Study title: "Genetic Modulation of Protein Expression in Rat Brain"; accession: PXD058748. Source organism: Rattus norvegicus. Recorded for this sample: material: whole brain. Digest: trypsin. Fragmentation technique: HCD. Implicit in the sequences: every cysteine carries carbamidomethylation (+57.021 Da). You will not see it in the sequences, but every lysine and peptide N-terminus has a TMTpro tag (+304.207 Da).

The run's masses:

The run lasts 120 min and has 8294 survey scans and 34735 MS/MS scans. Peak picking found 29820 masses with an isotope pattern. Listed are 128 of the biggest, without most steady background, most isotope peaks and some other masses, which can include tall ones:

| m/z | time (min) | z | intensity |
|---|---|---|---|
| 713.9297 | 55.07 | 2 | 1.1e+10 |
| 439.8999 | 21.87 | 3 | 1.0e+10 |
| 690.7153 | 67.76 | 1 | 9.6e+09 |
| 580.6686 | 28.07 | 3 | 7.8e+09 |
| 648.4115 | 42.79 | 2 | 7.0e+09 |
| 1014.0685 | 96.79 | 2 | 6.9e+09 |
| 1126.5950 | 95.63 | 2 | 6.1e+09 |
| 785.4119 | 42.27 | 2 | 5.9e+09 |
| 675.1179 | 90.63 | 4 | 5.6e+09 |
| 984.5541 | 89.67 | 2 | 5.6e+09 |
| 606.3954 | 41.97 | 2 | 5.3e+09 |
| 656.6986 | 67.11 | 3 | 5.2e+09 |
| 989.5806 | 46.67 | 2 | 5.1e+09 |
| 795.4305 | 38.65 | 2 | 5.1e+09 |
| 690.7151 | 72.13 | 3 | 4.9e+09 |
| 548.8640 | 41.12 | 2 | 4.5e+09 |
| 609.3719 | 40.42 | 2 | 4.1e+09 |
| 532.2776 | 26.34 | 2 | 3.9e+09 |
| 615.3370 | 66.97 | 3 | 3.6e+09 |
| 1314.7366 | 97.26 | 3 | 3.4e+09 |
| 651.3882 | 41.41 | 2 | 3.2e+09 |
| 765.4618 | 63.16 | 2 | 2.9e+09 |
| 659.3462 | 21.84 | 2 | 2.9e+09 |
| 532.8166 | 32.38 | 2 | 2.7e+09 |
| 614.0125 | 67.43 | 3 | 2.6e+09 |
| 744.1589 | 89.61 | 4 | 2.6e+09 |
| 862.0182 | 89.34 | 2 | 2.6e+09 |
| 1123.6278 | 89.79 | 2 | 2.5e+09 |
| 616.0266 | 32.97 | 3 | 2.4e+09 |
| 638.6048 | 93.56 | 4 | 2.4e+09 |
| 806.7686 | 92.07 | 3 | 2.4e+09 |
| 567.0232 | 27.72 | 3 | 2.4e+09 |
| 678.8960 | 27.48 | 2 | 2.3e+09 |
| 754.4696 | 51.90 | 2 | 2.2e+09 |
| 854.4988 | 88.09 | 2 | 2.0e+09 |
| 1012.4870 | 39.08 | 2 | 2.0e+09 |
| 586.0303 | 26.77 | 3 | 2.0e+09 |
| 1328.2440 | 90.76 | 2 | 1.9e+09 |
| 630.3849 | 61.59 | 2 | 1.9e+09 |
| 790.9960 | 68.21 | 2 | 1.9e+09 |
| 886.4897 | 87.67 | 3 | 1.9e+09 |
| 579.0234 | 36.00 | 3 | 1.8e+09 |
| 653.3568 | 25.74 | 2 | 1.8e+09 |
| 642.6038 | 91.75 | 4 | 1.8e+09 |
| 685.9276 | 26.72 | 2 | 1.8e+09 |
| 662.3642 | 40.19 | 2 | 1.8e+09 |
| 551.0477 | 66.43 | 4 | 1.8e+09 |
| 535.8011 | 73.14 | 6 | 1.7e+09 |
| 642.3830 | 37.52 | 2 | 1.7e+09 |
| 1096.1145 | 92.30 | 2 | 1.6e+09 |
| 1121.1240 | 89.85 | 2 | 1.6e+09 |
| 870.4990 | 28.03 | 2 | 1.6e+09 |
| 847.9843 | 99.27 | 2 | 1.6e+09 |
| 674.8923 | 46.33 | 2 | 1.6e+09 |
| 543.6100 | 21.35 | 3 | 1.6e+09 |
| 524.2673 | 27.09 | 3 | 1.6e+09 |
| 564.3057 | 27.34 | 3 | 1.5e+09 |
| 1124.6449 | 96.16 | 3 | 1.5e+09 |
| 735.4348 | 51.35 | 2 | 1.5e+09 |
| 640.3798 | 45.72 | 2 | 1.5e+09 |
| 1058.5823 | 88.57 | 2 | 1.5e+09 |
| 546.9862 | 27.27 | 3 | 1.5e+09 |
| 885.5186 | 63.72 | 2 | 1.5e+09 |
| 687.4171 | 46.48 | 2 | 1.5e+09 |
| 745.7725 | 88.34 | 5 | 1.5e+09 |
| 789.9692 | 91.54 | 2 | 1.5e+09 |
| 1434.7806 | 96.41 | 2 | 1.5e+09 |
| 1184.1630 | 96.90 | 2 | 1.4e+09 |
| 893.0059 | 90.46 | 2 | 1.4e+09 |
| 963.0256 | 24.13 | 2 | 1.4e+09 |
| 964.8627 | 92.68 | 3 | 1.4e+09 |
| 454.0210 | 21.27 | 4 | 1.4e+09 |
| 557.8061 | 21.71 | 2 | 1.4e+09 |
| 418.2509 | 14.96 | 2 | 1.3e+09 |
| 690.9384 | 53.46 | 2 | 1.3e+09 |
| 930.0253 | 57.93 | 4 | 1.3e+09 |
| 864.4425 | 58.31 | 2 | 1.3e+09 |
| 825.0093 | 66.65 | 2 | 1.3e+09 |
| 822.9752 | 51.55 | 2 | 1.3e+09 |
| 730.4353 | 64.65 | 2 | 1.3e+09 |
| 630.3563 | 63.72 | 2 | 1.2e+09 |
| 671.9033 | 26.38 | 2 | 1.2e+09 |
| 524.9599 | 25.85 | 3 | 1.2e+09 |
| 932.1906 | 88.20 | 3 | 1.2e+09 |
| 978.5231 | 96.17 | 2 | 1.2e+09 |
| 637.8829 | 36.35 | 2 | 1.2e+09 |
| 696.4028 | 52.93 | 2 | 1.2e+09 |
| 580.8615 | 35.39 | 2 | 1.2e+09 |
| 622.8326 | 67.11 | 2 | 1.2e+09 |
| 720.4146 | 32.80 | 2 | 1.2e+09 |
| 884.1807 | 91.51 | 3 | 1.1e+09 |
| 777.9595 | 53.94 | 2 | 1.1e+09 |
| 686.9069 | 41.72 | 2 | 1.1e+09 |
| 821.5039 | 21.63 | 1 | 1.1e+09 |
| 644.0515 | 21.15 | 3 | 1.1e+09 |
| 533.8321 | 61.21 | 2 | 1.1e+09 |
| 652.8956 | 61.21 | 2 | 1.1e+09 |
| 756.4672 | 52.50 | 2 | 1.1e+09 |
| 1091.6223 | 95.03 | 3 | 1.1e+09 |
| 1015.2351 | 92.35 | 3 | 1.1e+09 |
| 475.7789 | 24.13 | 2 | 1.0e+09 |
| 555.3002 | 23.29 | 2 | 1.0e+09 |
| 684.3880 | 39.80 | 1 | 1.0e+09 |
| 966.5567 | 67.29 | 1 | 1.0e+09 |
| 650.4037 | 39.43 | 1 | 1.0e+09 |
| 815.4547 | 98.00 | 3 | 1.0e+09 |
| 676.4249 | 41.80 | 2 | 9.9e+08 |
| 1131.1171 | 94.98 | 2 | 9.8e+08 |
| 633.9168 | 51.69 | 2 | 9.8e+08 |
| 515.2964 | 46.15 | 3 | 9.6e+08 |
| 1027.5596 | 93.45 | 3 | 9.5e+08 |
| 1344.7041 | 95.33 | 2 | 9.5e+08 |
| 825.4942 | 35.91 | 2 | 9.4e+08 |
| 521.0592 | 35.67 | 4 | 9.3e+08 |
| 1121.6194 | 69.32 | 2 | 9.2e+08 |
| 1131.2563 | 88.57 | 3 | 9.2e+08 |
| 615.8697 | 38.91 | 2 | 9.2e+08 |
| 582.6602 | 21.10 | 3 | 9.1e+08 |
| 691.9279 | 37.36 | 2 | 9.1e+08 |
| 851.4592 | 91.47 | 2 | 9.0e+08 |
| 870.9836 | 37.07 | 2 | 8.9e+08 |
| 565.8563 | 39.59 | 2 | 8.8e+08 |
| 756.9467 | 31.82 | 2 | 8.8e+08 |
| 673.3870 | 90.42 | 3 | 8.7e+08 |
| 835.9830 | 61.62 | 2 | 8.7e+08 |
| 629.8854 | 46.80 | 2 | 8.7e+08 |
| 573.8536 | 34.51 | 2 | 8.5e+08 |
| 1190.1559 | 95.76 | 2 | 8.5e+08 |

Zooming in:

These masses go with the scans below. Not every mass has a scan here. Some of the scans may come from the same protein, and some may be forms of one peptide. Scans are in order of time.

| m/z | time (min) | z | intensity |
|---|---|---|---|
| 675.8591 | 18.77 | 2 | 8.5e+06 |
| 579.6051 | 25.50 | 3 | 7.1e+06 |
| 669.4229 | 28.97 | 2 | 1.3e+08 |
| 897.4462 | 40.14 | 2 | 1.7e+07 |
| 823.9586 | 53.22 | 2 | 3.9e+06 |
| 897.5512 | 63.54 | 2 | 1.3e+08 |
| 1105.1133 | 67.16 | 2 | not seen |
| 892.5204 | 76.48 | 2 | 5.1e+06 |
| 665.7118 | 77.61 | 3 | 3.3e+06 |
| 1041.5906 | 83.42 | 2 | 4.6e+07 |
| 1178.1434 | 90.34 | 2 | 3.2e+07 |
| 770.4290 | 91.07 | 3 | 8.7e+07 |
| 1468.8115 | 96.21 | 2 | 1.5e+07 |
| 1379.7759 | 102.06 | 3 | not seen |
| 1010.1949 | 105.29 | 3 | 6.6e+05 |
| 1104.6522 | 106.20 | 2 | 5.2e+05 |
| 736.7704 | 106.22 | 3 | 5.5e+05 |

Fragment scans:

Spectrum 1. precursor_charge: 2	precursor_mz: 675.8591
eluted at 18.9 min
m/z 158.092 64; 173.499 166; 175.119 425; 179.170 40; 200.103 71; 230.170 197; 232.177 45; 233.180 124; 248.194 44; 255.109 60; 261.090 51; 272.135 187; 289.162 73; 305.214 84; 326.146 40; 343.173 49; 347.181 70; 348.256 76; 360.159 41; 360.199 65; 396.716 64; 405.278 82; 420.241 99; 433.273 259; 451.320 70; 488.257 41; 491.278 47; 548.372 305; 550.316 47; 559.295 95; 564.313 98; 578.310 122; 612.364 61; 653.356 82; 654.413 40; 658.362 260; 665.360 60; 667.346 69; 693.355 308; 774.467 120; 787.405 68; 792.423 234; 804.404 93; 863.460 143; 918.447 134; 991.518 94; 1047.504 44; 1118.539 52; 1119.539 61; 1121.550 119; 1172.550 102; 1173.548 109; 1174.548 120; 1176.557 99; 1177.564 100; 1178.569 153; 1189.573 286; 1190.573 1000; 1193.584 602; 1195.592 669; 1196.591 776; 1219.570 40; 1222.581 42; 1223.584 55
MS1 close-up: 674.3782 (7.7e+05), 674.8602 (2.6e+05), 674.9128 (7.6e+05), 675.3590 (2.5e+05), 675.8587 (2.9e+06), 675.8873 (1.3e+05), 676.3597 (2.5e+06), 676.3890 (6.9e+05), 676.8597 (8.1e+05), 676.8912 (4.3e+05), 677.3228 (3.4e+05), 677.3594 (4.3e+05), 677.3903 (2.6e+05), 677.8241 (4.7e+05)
First choice: QMEVAQANR (firm)
Protein: Dynactin subunit 1 (Dctn1, P28023)
Marked peaks:
175.119 → y1
693.355 → b3
658.362 → y6
433.273 → b1
792.423 → b4
272.135 → y2-NH3
863.460 → b5
918.447 → y8
564.313 → b2
559.295 → y5
991.518 → b6
305.214 → cleaved tag
405.278 → a1
289.162 → y2
667.346 → prec-NH3²⁺
787.405 → y7
360.199 → y3
158.092 → y1-NH3
665.360 → a3
343.173 → y3-NH3
360.159 → int. MEV
488.257 → y4

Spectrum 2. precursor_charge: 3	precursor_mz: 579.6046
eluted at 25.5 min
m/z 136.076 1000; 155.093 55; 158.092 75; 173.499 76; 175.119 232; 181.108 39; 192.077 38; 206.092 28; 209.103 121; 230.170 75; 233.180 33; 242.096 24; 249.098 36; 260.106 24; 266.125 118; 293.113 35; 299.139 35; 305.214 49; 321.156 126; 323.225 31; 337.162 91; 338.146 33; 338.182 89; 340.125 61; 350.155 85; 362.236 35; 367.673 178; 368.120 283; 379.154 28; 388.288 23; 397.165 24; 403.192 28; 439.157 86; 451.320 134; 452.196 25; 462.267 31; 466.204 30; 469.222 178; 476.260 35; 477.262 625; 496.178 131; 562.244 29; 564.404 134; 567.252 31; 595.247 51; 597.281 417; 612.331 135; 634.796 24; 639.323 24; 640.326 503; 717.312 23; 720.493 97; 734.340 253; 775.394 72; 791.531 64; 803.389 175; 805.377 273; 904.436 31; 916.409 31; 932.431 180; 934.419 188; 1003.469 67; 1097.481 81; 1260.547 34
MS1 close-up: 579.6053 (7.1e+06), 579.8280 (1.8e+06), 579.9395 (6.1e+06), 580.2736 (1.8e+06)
First choice: GDYYEAHQMYR (firm)
Protein: Sad1 and UNC84 domain containing 1 (Get4, A0A8I6A965)
Marked peaks:
136.076 → imm. Y
477.262 → b2
640.326 → b3
597.281 → y4
805.377 → y6
734.340 → y5
175.119 → y1
934.419 → y7
932.431 → b5
469.222 → y3
367.673 → y5²⁺
803.389 → b4
612.331 → a3
321.156 → y2-NH3
209.103 → int. AH
266.125 → int. HQ
337.162 → int. AHQ
338.182 → y2
1097.481 → y8
158.092 → y1-NH3
775.394 → a4
1003.469 → b6
305.214 → cleaved tag
181.108 → int. AH-CO
362.236 → b1
293.113 → int. YE
1260.547 → y9
338.146 → int. EAH
904.436 → a5
916.409 → y7-H2O
466.204 → int. EAHQ
403.192 → y6²⁺
452.196 → y3-NH3
634.796 → b8²⁺
260.106 → int. QM
397.165 → int. HQM
717.312 → y5-NH3

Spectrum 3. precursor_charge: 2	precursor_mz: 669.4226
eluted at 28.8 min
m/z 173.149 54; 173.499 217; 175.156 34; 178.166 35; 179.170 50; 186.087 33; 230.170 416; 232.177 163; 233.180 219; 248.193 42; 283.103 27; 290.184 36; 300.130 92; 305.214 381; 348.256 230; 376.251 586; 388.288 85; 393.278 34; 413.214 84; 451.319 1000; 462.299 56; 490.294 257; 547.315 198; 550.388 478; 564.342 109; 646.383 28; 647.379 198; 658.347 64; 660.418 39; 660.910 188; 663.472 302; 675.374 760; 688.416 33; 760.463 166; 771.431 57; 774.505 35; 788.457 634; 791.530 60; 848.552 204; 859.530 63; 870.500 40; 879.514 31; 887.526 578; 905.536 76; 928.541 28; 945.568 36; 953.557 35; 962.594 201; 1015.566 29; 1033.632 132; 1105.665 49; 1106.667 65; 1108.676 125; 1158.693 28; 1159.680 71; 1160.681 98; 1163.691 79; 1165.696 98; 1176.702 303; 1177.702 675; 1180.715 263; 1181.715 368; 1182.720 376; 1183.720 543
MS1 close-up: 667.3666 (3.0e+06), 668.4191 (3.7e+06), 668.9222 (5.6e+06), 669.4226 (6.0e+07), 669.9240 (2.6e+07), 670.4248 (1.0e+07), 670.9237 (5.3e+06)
First choice: AGGANLVK (tentative)
Protein: a variant or close relative of ubiquitinyl hydrolase 1 (Usp9x, A0A0G2K2C7), if the peptide is right
Marked peaks:
451.319 → y1
675.374 → b5
788.457 → b6
376.251 → b1
887.526 → b7
550.388 → y2
305.214 → cleaved tag
663.472 → y3
490.294 → b3
348.256 → a1
848.552 → y5
962.594 → y7
647.379 → a5
660.910 → prec-NH3²⁺
760.463 → a6
300.130 → int. GGAN
658.347 → b5-NH3
859.530 → a7
771.431 → b6-NH3
462.299 → a3
870.500 → b7-NH3
660.418 → prec-H2O²⁺
945.568 → y7-NH3
186.087 → int. AN

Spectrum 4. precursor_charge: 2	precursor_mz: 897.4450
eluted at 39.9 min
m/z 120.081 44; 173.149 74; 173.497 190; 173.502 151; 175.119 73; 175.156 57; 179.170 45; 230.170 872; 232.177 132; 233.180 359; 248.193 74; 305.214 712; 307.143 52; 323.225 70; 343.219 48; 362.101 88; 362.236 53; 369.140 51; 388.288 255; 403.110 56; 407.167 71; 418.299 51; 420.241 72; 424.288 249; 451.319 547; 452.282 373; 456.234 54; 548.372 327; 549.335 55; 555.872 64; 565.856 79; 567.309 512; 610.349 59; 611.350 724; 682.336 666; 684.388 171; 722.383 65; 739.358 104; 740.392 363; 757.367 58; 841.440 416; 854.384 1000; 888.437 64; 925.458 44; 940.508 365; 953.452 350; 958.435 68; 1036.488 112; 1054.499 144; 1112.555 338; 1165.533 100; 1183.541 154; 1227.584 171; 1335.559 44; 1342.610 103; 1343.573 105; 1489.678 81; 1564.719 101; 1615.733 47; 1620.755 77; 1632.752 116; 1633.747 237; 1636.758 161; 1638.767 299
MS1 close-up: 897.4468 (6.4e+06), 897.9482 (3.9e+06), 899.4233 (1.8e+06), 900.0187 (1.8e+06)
First choice: FDDGDVTECK (firm)
Protein: ubiquitinyl hydrolase 1 (Usp9x, A0A0G2K2C7)
Marked peaks:
854.384 → b5
611.350 → y2
305.214 → cleaved tag
682.336 → b3
451.319 → y1
567.309 → b2
841.440 → y4
452.282 → b1
940.508 → y5
740.392 → y3
953.452 → b6
1112.555 → y7
424.288 → a1
1227.584 → y8
1183.541 → b8
1054.499 → b7
1036.488 → b7-H2O
1343.573 → b9
739.358 → b4
1342.610 → y9
1165.533 → b8-H2O
722.383 → y3-H2O
888.437 → prec-H2O²⁺
403.110 → int. DDGD
120.081 → imm. F
925.458 → a6

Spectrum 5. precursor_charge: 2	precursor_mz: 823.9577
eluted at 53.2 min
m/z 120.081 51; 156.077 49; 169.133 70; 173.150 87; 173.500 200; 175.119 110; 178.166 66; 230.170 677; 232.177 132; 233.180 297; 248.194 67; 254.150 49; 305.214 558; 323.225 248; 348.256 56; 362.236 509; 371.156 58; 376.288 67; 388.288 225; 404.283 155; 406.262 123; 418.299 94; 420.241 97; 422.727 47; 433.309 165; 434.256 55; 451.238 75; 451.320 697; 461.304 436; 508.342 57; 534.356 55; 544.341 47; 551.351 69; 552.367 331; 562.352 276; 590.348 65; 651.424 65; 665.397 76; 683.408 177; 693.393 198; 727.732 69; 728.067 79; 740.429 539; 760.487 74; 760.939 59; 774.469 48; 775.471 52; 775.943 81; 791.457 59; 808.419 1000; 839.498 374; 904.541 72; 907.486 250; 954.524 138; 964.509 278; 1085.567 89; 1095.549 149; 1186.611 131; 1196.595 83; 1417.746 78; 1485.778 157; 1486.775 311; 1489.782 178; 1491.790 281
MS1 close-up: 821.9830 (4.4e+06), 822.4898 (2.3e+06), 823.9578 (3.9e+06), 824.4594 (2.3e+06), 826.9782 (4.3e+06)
First choice: GVTMDVGMTK (firm)
Protein: HBS1-like protein (Hbs1l, Q6AXM7)
Marked peaks:
808.419 → b5
451.320 → y1
305.214 → cleaved tag
740.429 → y4
362.236 → b1
461.304 → b2
839.498 → y5
552.367 → y2
964.509 → b7
562.352 → b3
907.486 → b6
693.393 → b4
683.408 → y3
433.309 → a2
1095.549 → b8
954.524 → y6
1186.611 → y8
1085.567 → y7
1196.595 → b9
665.397 → y3-H2O
534.356 → a3
544.341 → b3-H2O

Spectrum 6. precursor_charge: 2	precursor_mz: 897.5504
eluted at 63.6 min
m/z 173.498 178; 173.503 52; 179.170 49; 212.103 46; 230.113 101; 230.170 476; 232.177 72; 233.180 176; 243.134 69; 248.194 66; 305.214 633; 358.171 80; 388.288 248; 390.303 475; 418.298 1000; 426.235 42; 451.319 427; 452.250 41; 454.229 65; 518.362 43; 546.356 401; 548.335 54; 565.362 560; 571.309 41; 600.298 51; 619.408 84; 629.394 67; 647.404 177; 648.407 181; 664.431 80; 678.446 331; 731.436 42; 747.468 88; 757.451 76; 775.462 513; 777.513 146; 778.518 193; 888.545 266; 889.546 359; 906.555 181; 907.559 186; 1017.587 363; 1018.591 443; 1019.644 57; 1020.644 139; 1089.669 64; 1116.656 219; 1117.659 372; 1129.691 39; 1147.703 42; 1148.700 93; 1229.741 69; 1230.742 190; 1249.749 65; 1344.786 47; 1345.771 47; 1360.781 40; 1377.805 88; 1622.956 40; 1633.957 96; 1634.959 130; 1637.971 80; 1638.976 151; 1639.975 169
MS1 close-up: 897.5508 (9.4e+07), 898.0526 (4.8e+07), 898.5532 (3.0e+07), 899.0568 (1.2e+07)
First choice: IQTQIEVINK (firm)
Protein: a variant or close relative of Plasma membrane calcium-transporting ATPase 4 (Atp2b4, Q64542)
Marked peaks:
418.298 → b1
305.214 → cleaved tag
565.362 → y2
775.462 → b4
390.303 → a1
1018.591 → b6 13C
451.319 → y1
546.356 → b2
1017.587 → b6
678.446 → y3
888.545 → b5
1116.656 → b7
1230.742 → y8-H2O
907.559 → y5 13C
906.555 → y5
647.404 → b3
777.513 → y4
230.113 → int. QT
747.468 → a4
619.408 → a3
358.171 → int. QTQ
757.451 → b4-H2O
243.134 → int. IE
1229.741 → b8
629.394 → b3-H2O
1019.644 → y6
548.335 → y2-NH3
212.103 → int. QT-H2O
518.362 → a2
1147.703 → y7
1129.691 → y7-H2O

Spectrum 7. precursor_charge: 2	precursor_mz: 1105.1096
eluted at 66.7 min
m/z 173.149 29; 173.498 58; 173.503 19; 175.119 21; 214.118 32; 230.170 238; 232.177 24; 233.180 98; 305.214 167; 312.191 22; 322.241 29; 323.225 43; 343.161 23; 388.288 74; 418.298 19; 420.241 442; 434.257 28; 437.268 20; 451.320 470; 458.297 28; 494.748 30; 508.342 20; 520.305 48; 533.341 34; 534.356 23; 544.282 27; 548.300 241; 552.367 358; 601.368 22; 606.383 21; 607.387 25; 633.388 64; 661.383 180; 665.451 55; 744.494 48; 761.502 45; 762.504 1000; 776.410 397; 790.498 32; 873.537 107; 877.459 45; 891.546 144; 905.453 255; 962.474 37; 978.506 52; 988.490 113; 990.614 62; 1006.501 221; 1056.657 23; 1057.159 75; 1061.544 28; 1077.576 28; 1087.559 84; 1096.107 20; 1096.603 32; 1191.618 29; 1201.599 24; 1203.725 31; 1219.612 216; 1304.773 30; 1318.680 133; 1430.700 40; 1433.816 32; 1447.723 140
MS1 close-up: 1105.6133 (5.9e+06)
First choice: DQLDETVNVEPLTK (firm)
Protein: Dynactin subunit 1 (Dctn1, P28023)
Marked peaks:
762.504 → y4
451.320 → y1
420.241 → b1
776.410 → b4
552.367 → y2
905.453 → b5
548.300 → b2
1006.501 → b6
1219.612 → b8
661.383 → b3
305.214 → cleaved tag
891.546 → y5
1447.723 → b10
1318.680 → b9
988.490 → b6-H2O
873.537 → y5-H2O
1087.559 → b7-H2O
633.388 → a3
990.614 → y6
665.451 → y3
978.506 → a6
520.305 → a2
744.494 → y4-H2O
877.459 → a5
1430.700 → b10-NH3
1096.603 → prec-NH3²⁺
214.118 → int. VN
1433.816 → y10
1203.725 → y8
1304.773 → y9
1191.618 → a8
1201.599 → b8-H2O
534.356 → y2-H2O
343.161 → int. NVE
312.191 → int. PLT
1096.107 → prec-H2O²⁺

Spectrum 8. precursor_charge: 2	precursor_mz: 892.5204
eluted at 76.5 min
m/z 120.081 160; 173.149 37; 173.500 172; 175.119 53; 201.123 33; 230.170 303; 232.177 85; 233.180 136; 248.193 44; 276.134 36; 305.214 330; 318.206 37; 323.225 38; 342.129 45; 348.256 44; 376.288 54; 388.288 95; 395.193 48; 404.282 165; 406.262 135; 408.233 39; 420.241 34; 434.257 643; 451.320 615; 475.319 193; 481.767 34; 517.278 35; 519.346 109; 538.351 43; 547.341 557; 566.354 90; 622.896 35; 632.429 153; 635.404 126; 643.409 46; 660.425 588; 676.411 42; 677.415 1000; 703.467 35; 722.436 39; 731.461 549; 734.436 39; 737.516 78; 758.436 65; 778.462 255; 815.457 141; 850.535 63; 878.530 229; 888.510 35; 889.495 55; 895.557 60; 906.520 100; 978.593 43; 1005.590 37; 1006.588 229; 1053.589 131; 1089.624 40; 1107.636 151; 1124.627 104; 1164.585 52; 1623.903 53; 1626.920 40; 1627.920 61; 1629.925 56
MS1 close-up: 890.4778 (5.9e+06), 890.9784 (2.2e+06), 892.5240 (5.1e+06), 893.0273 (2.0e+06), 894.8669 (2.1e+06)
First choice: ELLAFQTPEK (good)
Protein: ubiquitinyl hydrolase 1 (Usp9x, A0A0G2K2C7)
Marked peaks:
677.415 → y3
434.257 → b1
451.320 → y1
660.425 → b3
547.341 → b2
731.461 → b4
305.214 → cleaved tag
778.462 → y4
878.530 → b5
1006.588 → b6
120.081 → imm. F
632.429 → a3
1107.636 → b7
406.262 → a1
1053.589 → y6
519.346 → a2
1124.627 → y7
906.520 → y5
850.535 → a5
889.495 → y5-NH3
978.593 → a6
1089.624 → b7-H2O
276.134 → int. FQ
888.510 → y5-H2O
703.467 → a4

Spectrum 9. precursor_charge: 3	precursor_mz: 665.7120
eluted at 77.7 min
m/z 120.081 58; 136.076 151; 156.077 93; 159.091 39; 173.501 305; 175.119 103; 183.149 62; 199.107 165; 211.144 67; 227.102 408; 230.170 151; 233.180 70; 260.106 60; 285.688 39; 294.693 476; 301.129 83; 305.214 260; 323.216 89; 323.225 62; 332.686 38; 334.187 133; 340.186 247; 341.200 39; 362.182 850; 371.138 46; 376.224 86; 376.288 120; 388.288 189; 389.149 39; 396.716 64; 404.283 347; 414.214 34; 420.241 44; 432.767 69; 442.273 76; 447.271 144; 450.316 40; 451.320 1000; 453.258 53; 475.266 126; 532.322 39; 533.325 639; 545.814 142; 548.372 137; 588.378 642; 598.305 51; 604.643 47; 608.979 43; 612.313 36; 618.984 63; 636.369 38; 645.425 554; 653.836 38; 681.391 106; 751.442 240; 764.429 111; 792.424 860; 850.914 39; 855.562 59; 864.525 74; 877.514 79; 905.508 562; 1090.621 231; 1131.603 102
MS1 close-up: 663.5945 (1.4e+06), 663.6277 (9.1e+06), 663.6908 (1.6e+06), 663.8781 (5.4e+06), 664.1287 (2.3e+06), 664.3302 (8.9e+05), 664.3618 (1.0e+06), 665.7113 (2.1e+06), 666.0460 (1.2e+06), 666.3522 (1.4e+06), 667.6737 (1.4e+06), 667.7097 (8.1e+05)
First choice: VEMQLPELYHK (firm)
Protein: Voltage-gated potassium channel subunit beta-3 (Kcnab3, Q63494)
Marked peaks:
451.320 → y1
792.424 → b4
588.378 → y2
533.325 → b2
905.508 → b5
294.693 → y2²⁺
227.102 → int. PE
404.283 → b1
305.214 → cleaved tag
340.186 → int. LPE
751.442 → y3
1090.621 → y6
199.107 → int. PE-CO
136.076 → imm. Y
545.814 → y6²⁺
376.288 → a1
764.429 → a4
1131.603 → b7
376.224 → y3²⁺
301.129 → int. YH
877.514 → a5
864.525 → y4
432.767 → y4²⁺
211.144 → int. LP
183.149 → int. LP-CO
260.106 → int. MQ
371.138 → int. EMQ-H2O
389.149 → int. EMQ
636.369 → a3
414.214 → int. LYH

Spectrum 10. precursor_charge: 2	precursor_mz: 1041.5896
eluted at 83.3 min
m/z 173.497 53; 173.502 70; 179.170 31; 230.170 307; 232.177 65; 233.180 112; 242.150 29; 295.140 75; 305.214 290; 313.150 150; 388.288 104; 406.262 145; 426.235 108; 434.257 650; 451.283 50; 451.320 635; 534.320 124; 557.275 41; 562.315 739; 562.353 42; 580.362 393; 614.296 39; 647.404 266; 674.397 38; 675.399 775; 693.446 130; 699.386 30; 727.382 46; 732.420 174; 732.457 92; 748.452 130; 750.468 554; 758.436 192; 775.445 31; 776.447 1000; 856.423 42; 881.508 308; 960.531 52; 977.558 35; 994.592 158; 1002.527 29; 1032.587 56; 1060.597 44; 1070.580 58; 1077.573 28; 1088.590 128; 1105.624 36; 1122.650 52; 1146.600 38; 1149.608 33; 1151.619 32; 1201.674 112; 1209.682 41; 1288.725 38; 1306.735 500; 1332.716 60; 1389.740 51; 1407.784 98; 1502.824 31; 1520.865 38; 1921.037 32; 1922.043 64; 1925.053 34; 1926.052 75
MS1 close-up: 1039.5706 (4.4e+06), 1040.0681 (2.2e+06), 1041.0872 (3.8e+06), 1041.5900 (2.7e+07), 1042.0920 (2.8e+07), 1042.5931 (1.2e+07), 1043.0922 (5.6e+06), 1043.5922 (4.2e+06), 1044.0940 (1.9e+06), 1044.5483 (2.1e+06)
First choice: EQLTPSQLMGLEK (firm)
Protein: Transcription factor A, mitochondrial (Tfam, Q91ZW1)
Marked peaks:
776.447 → b4
675.399 → b3
562.315 → b2
434.257 → b1
451.320 → y1
750.468 → y4
1306.735 → y9
580.362 → y2
881.508 → y5
305.214 → cleaved tag
647.404 → a3
758.436 → b4-H2O
994.592 → y6
313.150 → int. PSQ
406.262 → a1
693.446 → y3
748.452 → a4
1088.590 → b7
534.320 → a2
1201.674 → b8
426.235 → int. PSQL
1407.784 → y10
732.457 → y4-H2O
295.140 → int. PSQ-H2O
1332.716 → b9
1070.580 → b7-H2O
1032.587 → prec-H2O²⁺
960.531 → b6
1122.650 → y7
1389.740 → b10
1060.597 → a7
562.353 → y2-H2O
557.275 → int. PSQLM
1209.682 → y8
614.296 → int. PSQLMG
1520.865 → y11
1288.725 → y9-H2O
1105.624 → y7-NH3
977.558 → y6-NH3
1502.824 → b11
242.150 → int. QL

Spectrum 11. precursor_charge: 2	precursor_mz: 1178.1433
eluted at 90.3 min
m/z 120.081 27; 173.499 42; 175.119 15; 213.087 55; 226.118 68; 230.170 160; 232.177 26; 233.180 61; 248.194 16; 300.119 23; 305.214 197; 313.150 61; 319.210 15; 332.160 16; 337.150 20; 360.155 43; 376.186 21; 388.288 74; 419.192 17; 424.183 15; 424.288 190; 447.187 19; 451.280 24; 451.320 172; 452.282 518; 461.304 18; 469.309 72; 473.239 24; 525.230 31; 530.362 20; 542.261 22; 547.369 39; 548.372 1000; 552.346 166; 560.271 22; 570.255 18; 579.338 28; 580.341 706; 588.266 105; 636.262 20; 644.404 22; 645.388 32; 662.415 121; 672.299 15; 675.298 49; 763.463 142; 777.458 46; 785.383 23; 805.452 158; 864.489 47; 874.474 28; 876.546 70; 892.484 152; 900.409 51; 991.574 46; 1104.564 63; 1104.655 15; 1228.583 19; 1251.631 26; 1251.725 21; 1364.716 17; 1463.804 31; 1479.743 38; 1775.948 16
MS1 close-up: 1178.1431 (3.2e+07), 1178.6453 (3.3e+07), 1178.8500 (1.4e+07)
First choice: FQPQSPDFLDITNPK (firm)
Protein: Ubiquitin recognition factor in ER-associated degradation protein 1 (Ufd1, Q9ES53)
Marked peaks:
548.372 → y2
580.341 → b2
452.282 → b1
305.214 → cleaved tag
424.288 → a1
451.320 → y1
552.346 → a2
805.452 → b4
892.484 → b5
763.463 → y4
662.415 → y3
588.266 → int. PDFLD
876.546 → y5
226.118 → int. QP
1104.564 → b7
313.150 → int. PQS
213.087 → int. PD
864.489 → a5
991.574 → y6
777.458 → a4
360.155 → int. PDF
1479.743 → b10
645.388 → y3-NH3
1463.804 → y10
525.230 → int. PQSPD
874.474 → b5-H2O
120.081 → imm. F
1251.631 → b8
473.239 → int. PDFL
300.119 → int. SPD
644.404 → y3-H2O
1251.725 → y8
376.186 → int. DFL
530.362 → y2-H2O
447.187 → int. SPDF
1364.716 → b9
1775.948 → y13
672.299 → int. PQSPDF
1104.655 → y7

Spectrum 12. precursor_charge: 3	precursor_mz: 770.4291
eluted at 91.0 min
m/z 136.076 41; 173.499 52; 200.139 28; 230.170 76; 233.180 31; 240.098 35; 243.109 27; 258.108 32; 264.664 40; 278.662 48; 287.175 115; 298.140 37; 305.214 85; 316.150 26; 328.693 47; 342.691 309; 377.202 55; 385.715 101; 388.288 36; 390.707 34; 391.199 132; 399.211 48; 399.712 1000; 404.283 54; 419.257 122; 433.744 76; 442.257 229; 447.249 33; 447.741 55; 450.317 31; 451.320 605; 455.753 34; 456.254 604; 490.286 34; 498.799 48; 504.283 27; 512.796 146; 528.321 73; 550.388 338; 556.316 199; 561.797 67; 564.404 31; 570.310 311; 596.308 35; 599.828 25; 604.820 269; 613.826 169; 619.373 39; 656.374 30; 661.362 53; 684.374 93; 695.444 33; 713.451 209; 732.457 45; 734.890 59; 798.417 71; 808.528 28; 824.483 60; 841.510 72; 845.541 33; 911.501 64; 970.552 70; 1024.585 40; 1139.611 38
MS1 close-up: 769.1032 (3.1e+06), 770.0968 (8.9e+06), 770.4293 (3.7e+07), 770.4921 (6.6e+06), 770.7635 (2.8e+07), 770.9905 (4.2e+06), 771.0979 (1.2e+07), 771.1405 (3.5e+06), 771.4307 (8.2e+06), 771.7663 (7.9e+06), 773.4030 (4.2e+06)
First choice: NHQNLLDSLEQYVK (firm)
Protein: ubiquitinyl hydrolase 1 (Usp9x, A0A0G2K2C7)
Marked peaks:
399.712 → b4²⁺
451.320 → y1
456.254 → b5²⁺
550.388 → y2
570.310 → b7²⁺
342.691 → b3²⁺
604.820 → b8-H2O²⁺
713.451 → y3
556.316 → b2
613.826 → b8²⁺
512.796 → b6²⁺
391.199 → b4-NH3²⁺
419.257 → b1
684.374 → b3
305.214 → cleaved tag
528.321 → a2
841.510 → y4
798.417 → b4
970.552 → y5
561.797 → b7-NH3²⁺
911.501 → b5
824.483 → y4-NH3
734.890 → b10²⁺
447.741 → b5-NH3²⁺
661.362 → b9-H2O²⁺
278.662 → b2²⁺
136.076 → imm. Y
1024.585 → b6
1139.611 → b7
298.140 → int. LDS-H2O
240.098 → int. EQ-H2O
390.707 → b4-H2O²⁺
695.444 → y3-H2O
447.249 → b5-H2O²⁺
258.108 → int. EQ
656.374 → a3
243.109 → int. QN
504.283 → b6-NH3²⁺
316.150 → int. LDS

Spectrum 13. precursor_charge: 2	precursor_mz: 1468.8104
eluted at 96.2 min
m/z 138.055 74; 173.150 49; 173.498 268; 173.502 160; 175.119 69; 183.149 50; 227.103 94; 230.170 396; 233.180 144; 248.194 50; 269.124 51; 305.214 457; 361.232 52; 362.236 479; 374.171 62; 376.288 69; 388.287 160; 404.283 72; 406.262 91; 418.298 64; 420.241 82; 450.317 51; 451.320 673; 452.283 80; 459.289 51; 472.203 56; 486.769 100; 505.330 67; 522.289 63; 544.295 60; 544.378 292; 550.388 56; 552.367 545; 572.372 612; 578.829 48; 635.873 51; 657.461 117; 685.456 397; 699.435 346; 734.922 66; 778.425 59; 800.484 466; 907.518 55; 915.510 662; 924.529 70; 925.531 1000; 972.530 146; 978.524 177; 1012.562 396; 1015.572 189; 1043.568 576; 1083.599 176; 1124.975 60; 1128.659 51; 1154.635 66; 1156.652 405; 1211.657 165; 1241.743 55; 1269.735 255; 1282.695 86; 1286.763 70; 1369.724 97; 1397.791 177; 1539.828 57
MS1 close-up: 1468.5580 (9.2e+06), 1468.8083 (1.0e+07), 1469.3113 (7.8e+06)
First choice: GPLLDDGALLQAVSAGAASPEFTK (firm)
Protein: Protein FAM98A (Fam98a, Q5FWT1)
Marked peaks:
925.531 → y5
451.320 → y1
915.510 → b6
572.372 → b3
1043.568 → b8
552.367 → y2
362.236 → b1
800.484 → b5
305.214 → cleaved tag
1156.652 → b9
685.456 → b4
1012.562 → y6
699.435 → y3
544.378 → a3
1269.735 → b10
1015.572 → a8
1397.791 → b11
1083.599 → y7
1211.657 → y9
972.530 → b7
657.461 → a4
1369.724 → y11
227.103 → int. PE
1282.695 → y10
1154.635 → y8
374.171 → int. PEF
1539.828 → y13
907.518 → y5-H2O
1241.743 → a10
459.289 → b2
1128.659 → a9

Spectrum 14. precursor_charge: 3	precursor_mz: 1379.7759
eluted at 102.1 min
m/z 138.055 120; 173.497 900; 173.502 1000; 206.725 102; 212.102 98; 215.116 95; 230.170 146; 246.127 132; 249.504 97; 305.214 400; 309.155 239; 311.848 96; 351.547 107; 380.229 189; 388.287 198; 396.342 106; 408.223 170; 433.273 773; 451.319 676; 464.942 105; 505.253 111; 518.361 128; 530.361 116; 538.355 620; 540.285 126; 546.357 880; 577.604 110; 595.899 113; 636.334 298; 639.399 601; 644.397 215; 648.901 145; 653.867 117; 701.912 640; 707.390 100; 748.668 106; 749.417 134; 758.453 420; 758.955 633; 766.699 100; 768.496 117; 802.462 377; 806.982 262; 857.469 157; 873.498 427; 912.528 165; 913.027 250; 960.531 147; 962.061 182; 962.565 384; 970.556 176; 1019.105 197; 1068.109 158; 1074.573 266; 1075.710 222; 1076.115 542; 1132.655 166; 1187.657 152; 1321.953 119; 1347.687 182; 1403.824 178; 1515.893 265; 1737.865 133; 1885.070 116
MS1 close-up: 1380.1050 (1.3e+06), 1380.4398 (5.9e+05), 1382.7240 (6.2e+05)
First choice: QIPKPDDLPPNVLDLIVNSICINSAYTSK (firm)
Protein: Plasma membrane calcium-transporting ATPase 4 (Atp2b4, Q64542)
Marked peaks:
546.357 → b2
433.273 → b1
451.319 → y1
701.912 → b7²⁺
758.955 → b8²⁺ 13C
538.355 → y2
639.399 → y3
1076.115 → b14²⁺
873.498 → y5
758.453 → b8²⁺
305.214 → cleaved tag
962.565 → b12²⁺ 13C
802.462 → y4
636.334 → int. PPNVLD
1074.573 → y7
1515.893 → b8
806.982 → b9²⁺
913.027 → b11²⁺ 13C
309.155 → int. PPN
1075.710 → b4
644.397 → b6²⁺
962.061 → b12²⁺
1347.687 → y9
970.556 → int. PKPDDL
408.223 → int. PPNV
1132.655 → b15²⁺
912.528 → b11²⁺
857.469 → int. PKPDD
1187.657 → y8
960.531 → y6
518.361 → a2
530.361 → int. PK
212.102 → int. PN

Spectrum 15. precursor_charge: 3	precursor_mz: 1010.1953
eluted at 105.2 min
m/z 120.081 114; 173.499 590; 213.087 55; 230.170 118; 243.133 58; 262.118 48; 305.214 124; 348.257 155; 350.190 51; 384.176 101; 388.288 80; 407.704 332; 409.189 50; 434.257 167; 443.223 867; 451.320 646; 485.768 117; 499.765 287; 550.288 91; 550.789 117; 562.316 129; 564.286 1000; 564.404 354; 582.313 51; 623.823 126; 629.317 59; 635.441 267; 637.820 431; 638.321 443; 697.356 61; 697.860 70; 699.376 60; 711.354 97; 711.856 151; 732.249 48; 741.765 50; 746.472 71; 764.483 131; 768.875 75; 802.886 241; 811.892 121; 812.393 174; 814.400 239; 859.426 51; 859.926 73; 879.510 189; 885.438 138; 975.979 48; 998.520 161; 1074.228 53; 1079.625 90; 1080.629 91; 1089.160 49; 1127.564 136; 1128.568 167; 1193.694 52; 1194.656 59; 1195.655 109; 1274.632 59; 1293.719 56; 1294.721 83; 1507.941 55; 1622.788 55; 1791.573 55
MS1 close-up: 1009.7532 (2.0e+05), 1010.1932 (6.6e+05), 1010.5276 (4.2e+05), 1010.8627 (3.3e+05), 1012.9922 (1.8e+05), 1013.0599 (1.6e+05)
First choice: EQHDALEFFNSLVDSLDEALK (firm)
Protein: ubiquitinyl hydrolase 1 (Usp9x, A0A0G2K2C7)
Marked peaks:
564.286 → b7²⁺
443.223 → b5²⁺
451.320 → y1
638.321 → b8²⁺ 13C
637.820 → b8²⁺
564.404 → y2
407.704 → b4²⁺
499.765 → b6²⁺
635.441 → y3
802.886 → b11-H2O²⁺
814.400 → b4
879.510 → y5
812.393 → b11²⁺ 13C
434.257 → b1
1128.568 → b7 13C
998.520 → b6
711.856 → b9²⁺ 13C
885.438 → b5
1127.564 → b7
764.483 → y4
562.316 → b2
305.214 → cleaved tag
811.892 → b11²⁺
120.081 → imm. F
711.354 → b9²⁺
1080.629 → y7 13C
1079.625 → y7
1294.721 → y9 13C
859.926 → b12-NH3²⁺
746.472 → y4-H2O
699.376 → b3
1274.632 → b8
1194.656 → y8
243.133 → int. LE
1293.719 → y9
1622.788 → b11
859.426 → b12-H2O²⁺
350.190 → b3²⁺
409.189 → int. FFN
262.118 → int. FN

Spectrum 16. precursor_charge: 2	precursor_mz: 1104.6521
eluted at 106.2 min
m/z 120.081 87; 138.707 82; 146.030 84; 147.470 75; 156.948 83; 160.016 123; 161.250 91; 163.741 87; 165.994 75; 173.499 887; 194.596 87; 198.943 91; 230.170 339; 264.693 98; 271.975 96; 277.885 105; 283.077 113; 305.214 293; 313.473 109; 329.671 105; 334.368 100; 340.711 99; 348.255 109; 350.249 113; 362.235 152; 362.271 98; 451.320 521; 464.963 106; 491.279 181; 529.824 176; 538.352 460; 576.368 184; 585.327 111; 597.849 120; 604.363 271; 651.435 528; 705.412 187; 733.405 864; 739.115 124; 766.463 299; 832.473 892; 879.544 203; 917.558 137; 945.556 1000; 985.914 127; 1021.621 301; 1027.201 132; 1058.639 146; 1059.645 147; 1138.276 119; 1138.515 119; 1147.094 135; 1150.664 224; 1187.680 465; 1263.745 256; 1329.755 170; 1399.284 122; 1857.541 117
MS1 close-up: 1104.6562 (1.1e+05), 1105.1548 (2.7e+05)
First choice: GELEVLLEAAIDLSK (firm)
Protein: ubiquitinyl hydrolase 1 (Usp9x, A0A0G2K2C7)
Marked peaks:
945.556 → b6
832.473 → b5
733.405 → b4
651.435 → y3
451.320 → y1
1187.680 → b8
538.352 → y2
1021.621 → y7
766.463 → y4
305.214 → cleaved tag
604.363 → b3
1263.745 → y9
1150.664 → y8
879.544 → y5
705.412 → a4
576.368 → a3
491.279 → b2
1329.755 → b10
362.235 → b1
1059.645 → b7 13C
1058.639 → b7
917.558 → a6

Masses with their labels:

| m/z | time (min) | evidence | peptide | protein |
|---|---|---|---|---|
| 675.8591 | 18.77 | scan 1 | QMEVAQANR | Dctn1 |
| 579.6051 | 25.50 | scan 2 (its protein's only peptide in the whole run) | GDYYEAHQMYR | Get4 (rests on one peptide) |
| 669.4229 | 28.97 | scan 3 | AGGANLVK (uncertain) | a variant or close relative of Usp9x, if the peptide is right |
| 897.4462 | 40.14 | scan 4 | FDDGDVTECK | Usp9x |
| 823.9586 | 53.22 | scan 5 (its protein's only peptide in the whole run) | GVTMDVGMTK | Hbs1l (rests on one peptide) |
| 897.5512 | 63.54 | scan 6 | IQTQIEVINK | a variant or close relative of Atp2b4 |
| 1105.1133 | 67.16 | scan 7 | DQLDETVNVEPLTK | Dctn1 |
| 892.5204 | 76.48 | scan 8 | ELLAFQTPEK | Usp9x |
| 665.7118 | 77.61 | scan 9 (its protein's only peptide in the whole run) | VEMQLPELYHK | Kcnab3 (rests on one peptide) |
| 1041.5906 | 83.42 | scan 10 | EQLTPSQLMGLEK | Tfam |
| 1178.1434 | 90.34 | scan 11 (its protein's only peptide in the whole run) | FQPQSPDFLDITNPK | Ufd1 (rests on one peptide) |
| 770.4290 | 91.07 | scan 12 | NHQNLLDSLEQYVK | Usp9x |
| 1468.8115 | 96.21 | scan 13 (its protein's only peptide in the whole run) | GPLLDDGALLQAVSAGAASPEFTK | Fam98a (rests on one peptide) |
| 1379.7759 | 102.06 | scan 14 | QIPKPDDLPPNVLDLIVNSICINSAYTSK | Atp2b4 |
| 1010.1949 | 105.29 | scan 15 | EQHDALEFFNSLVDSLDEALK | Usp9x |
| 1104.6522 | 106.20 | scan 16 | GELEVLLEAAIDLSK | Usp9x |
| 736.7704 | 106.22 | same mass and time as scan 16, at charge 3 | GELEVLLEAAIDLSK | Usp9x |

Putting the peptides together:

- Scans 1 and 7: 2 peptides of Dynactin subunit 1 (Dctn1, P28023). These scans cover residues 574-582 and 708-721 of its 1280 residues.
- Scans 4, 8, 12, 15 and 16: 5 peptides of ubiquitinyl hydrolase 1 (Usp9x, A0A0G2K2C7). These scans cover residues 92-106, 1441-1450, 1687-1707, 1751-1764 and 1905-1914 of its 2559 residues. Scan 3 may belong here too.
- Scans 6 and 14: 2 peptides of Plasma membrane calcium-transporting ATPase 4 (Atp2b4, Q64542) or of its close relatives.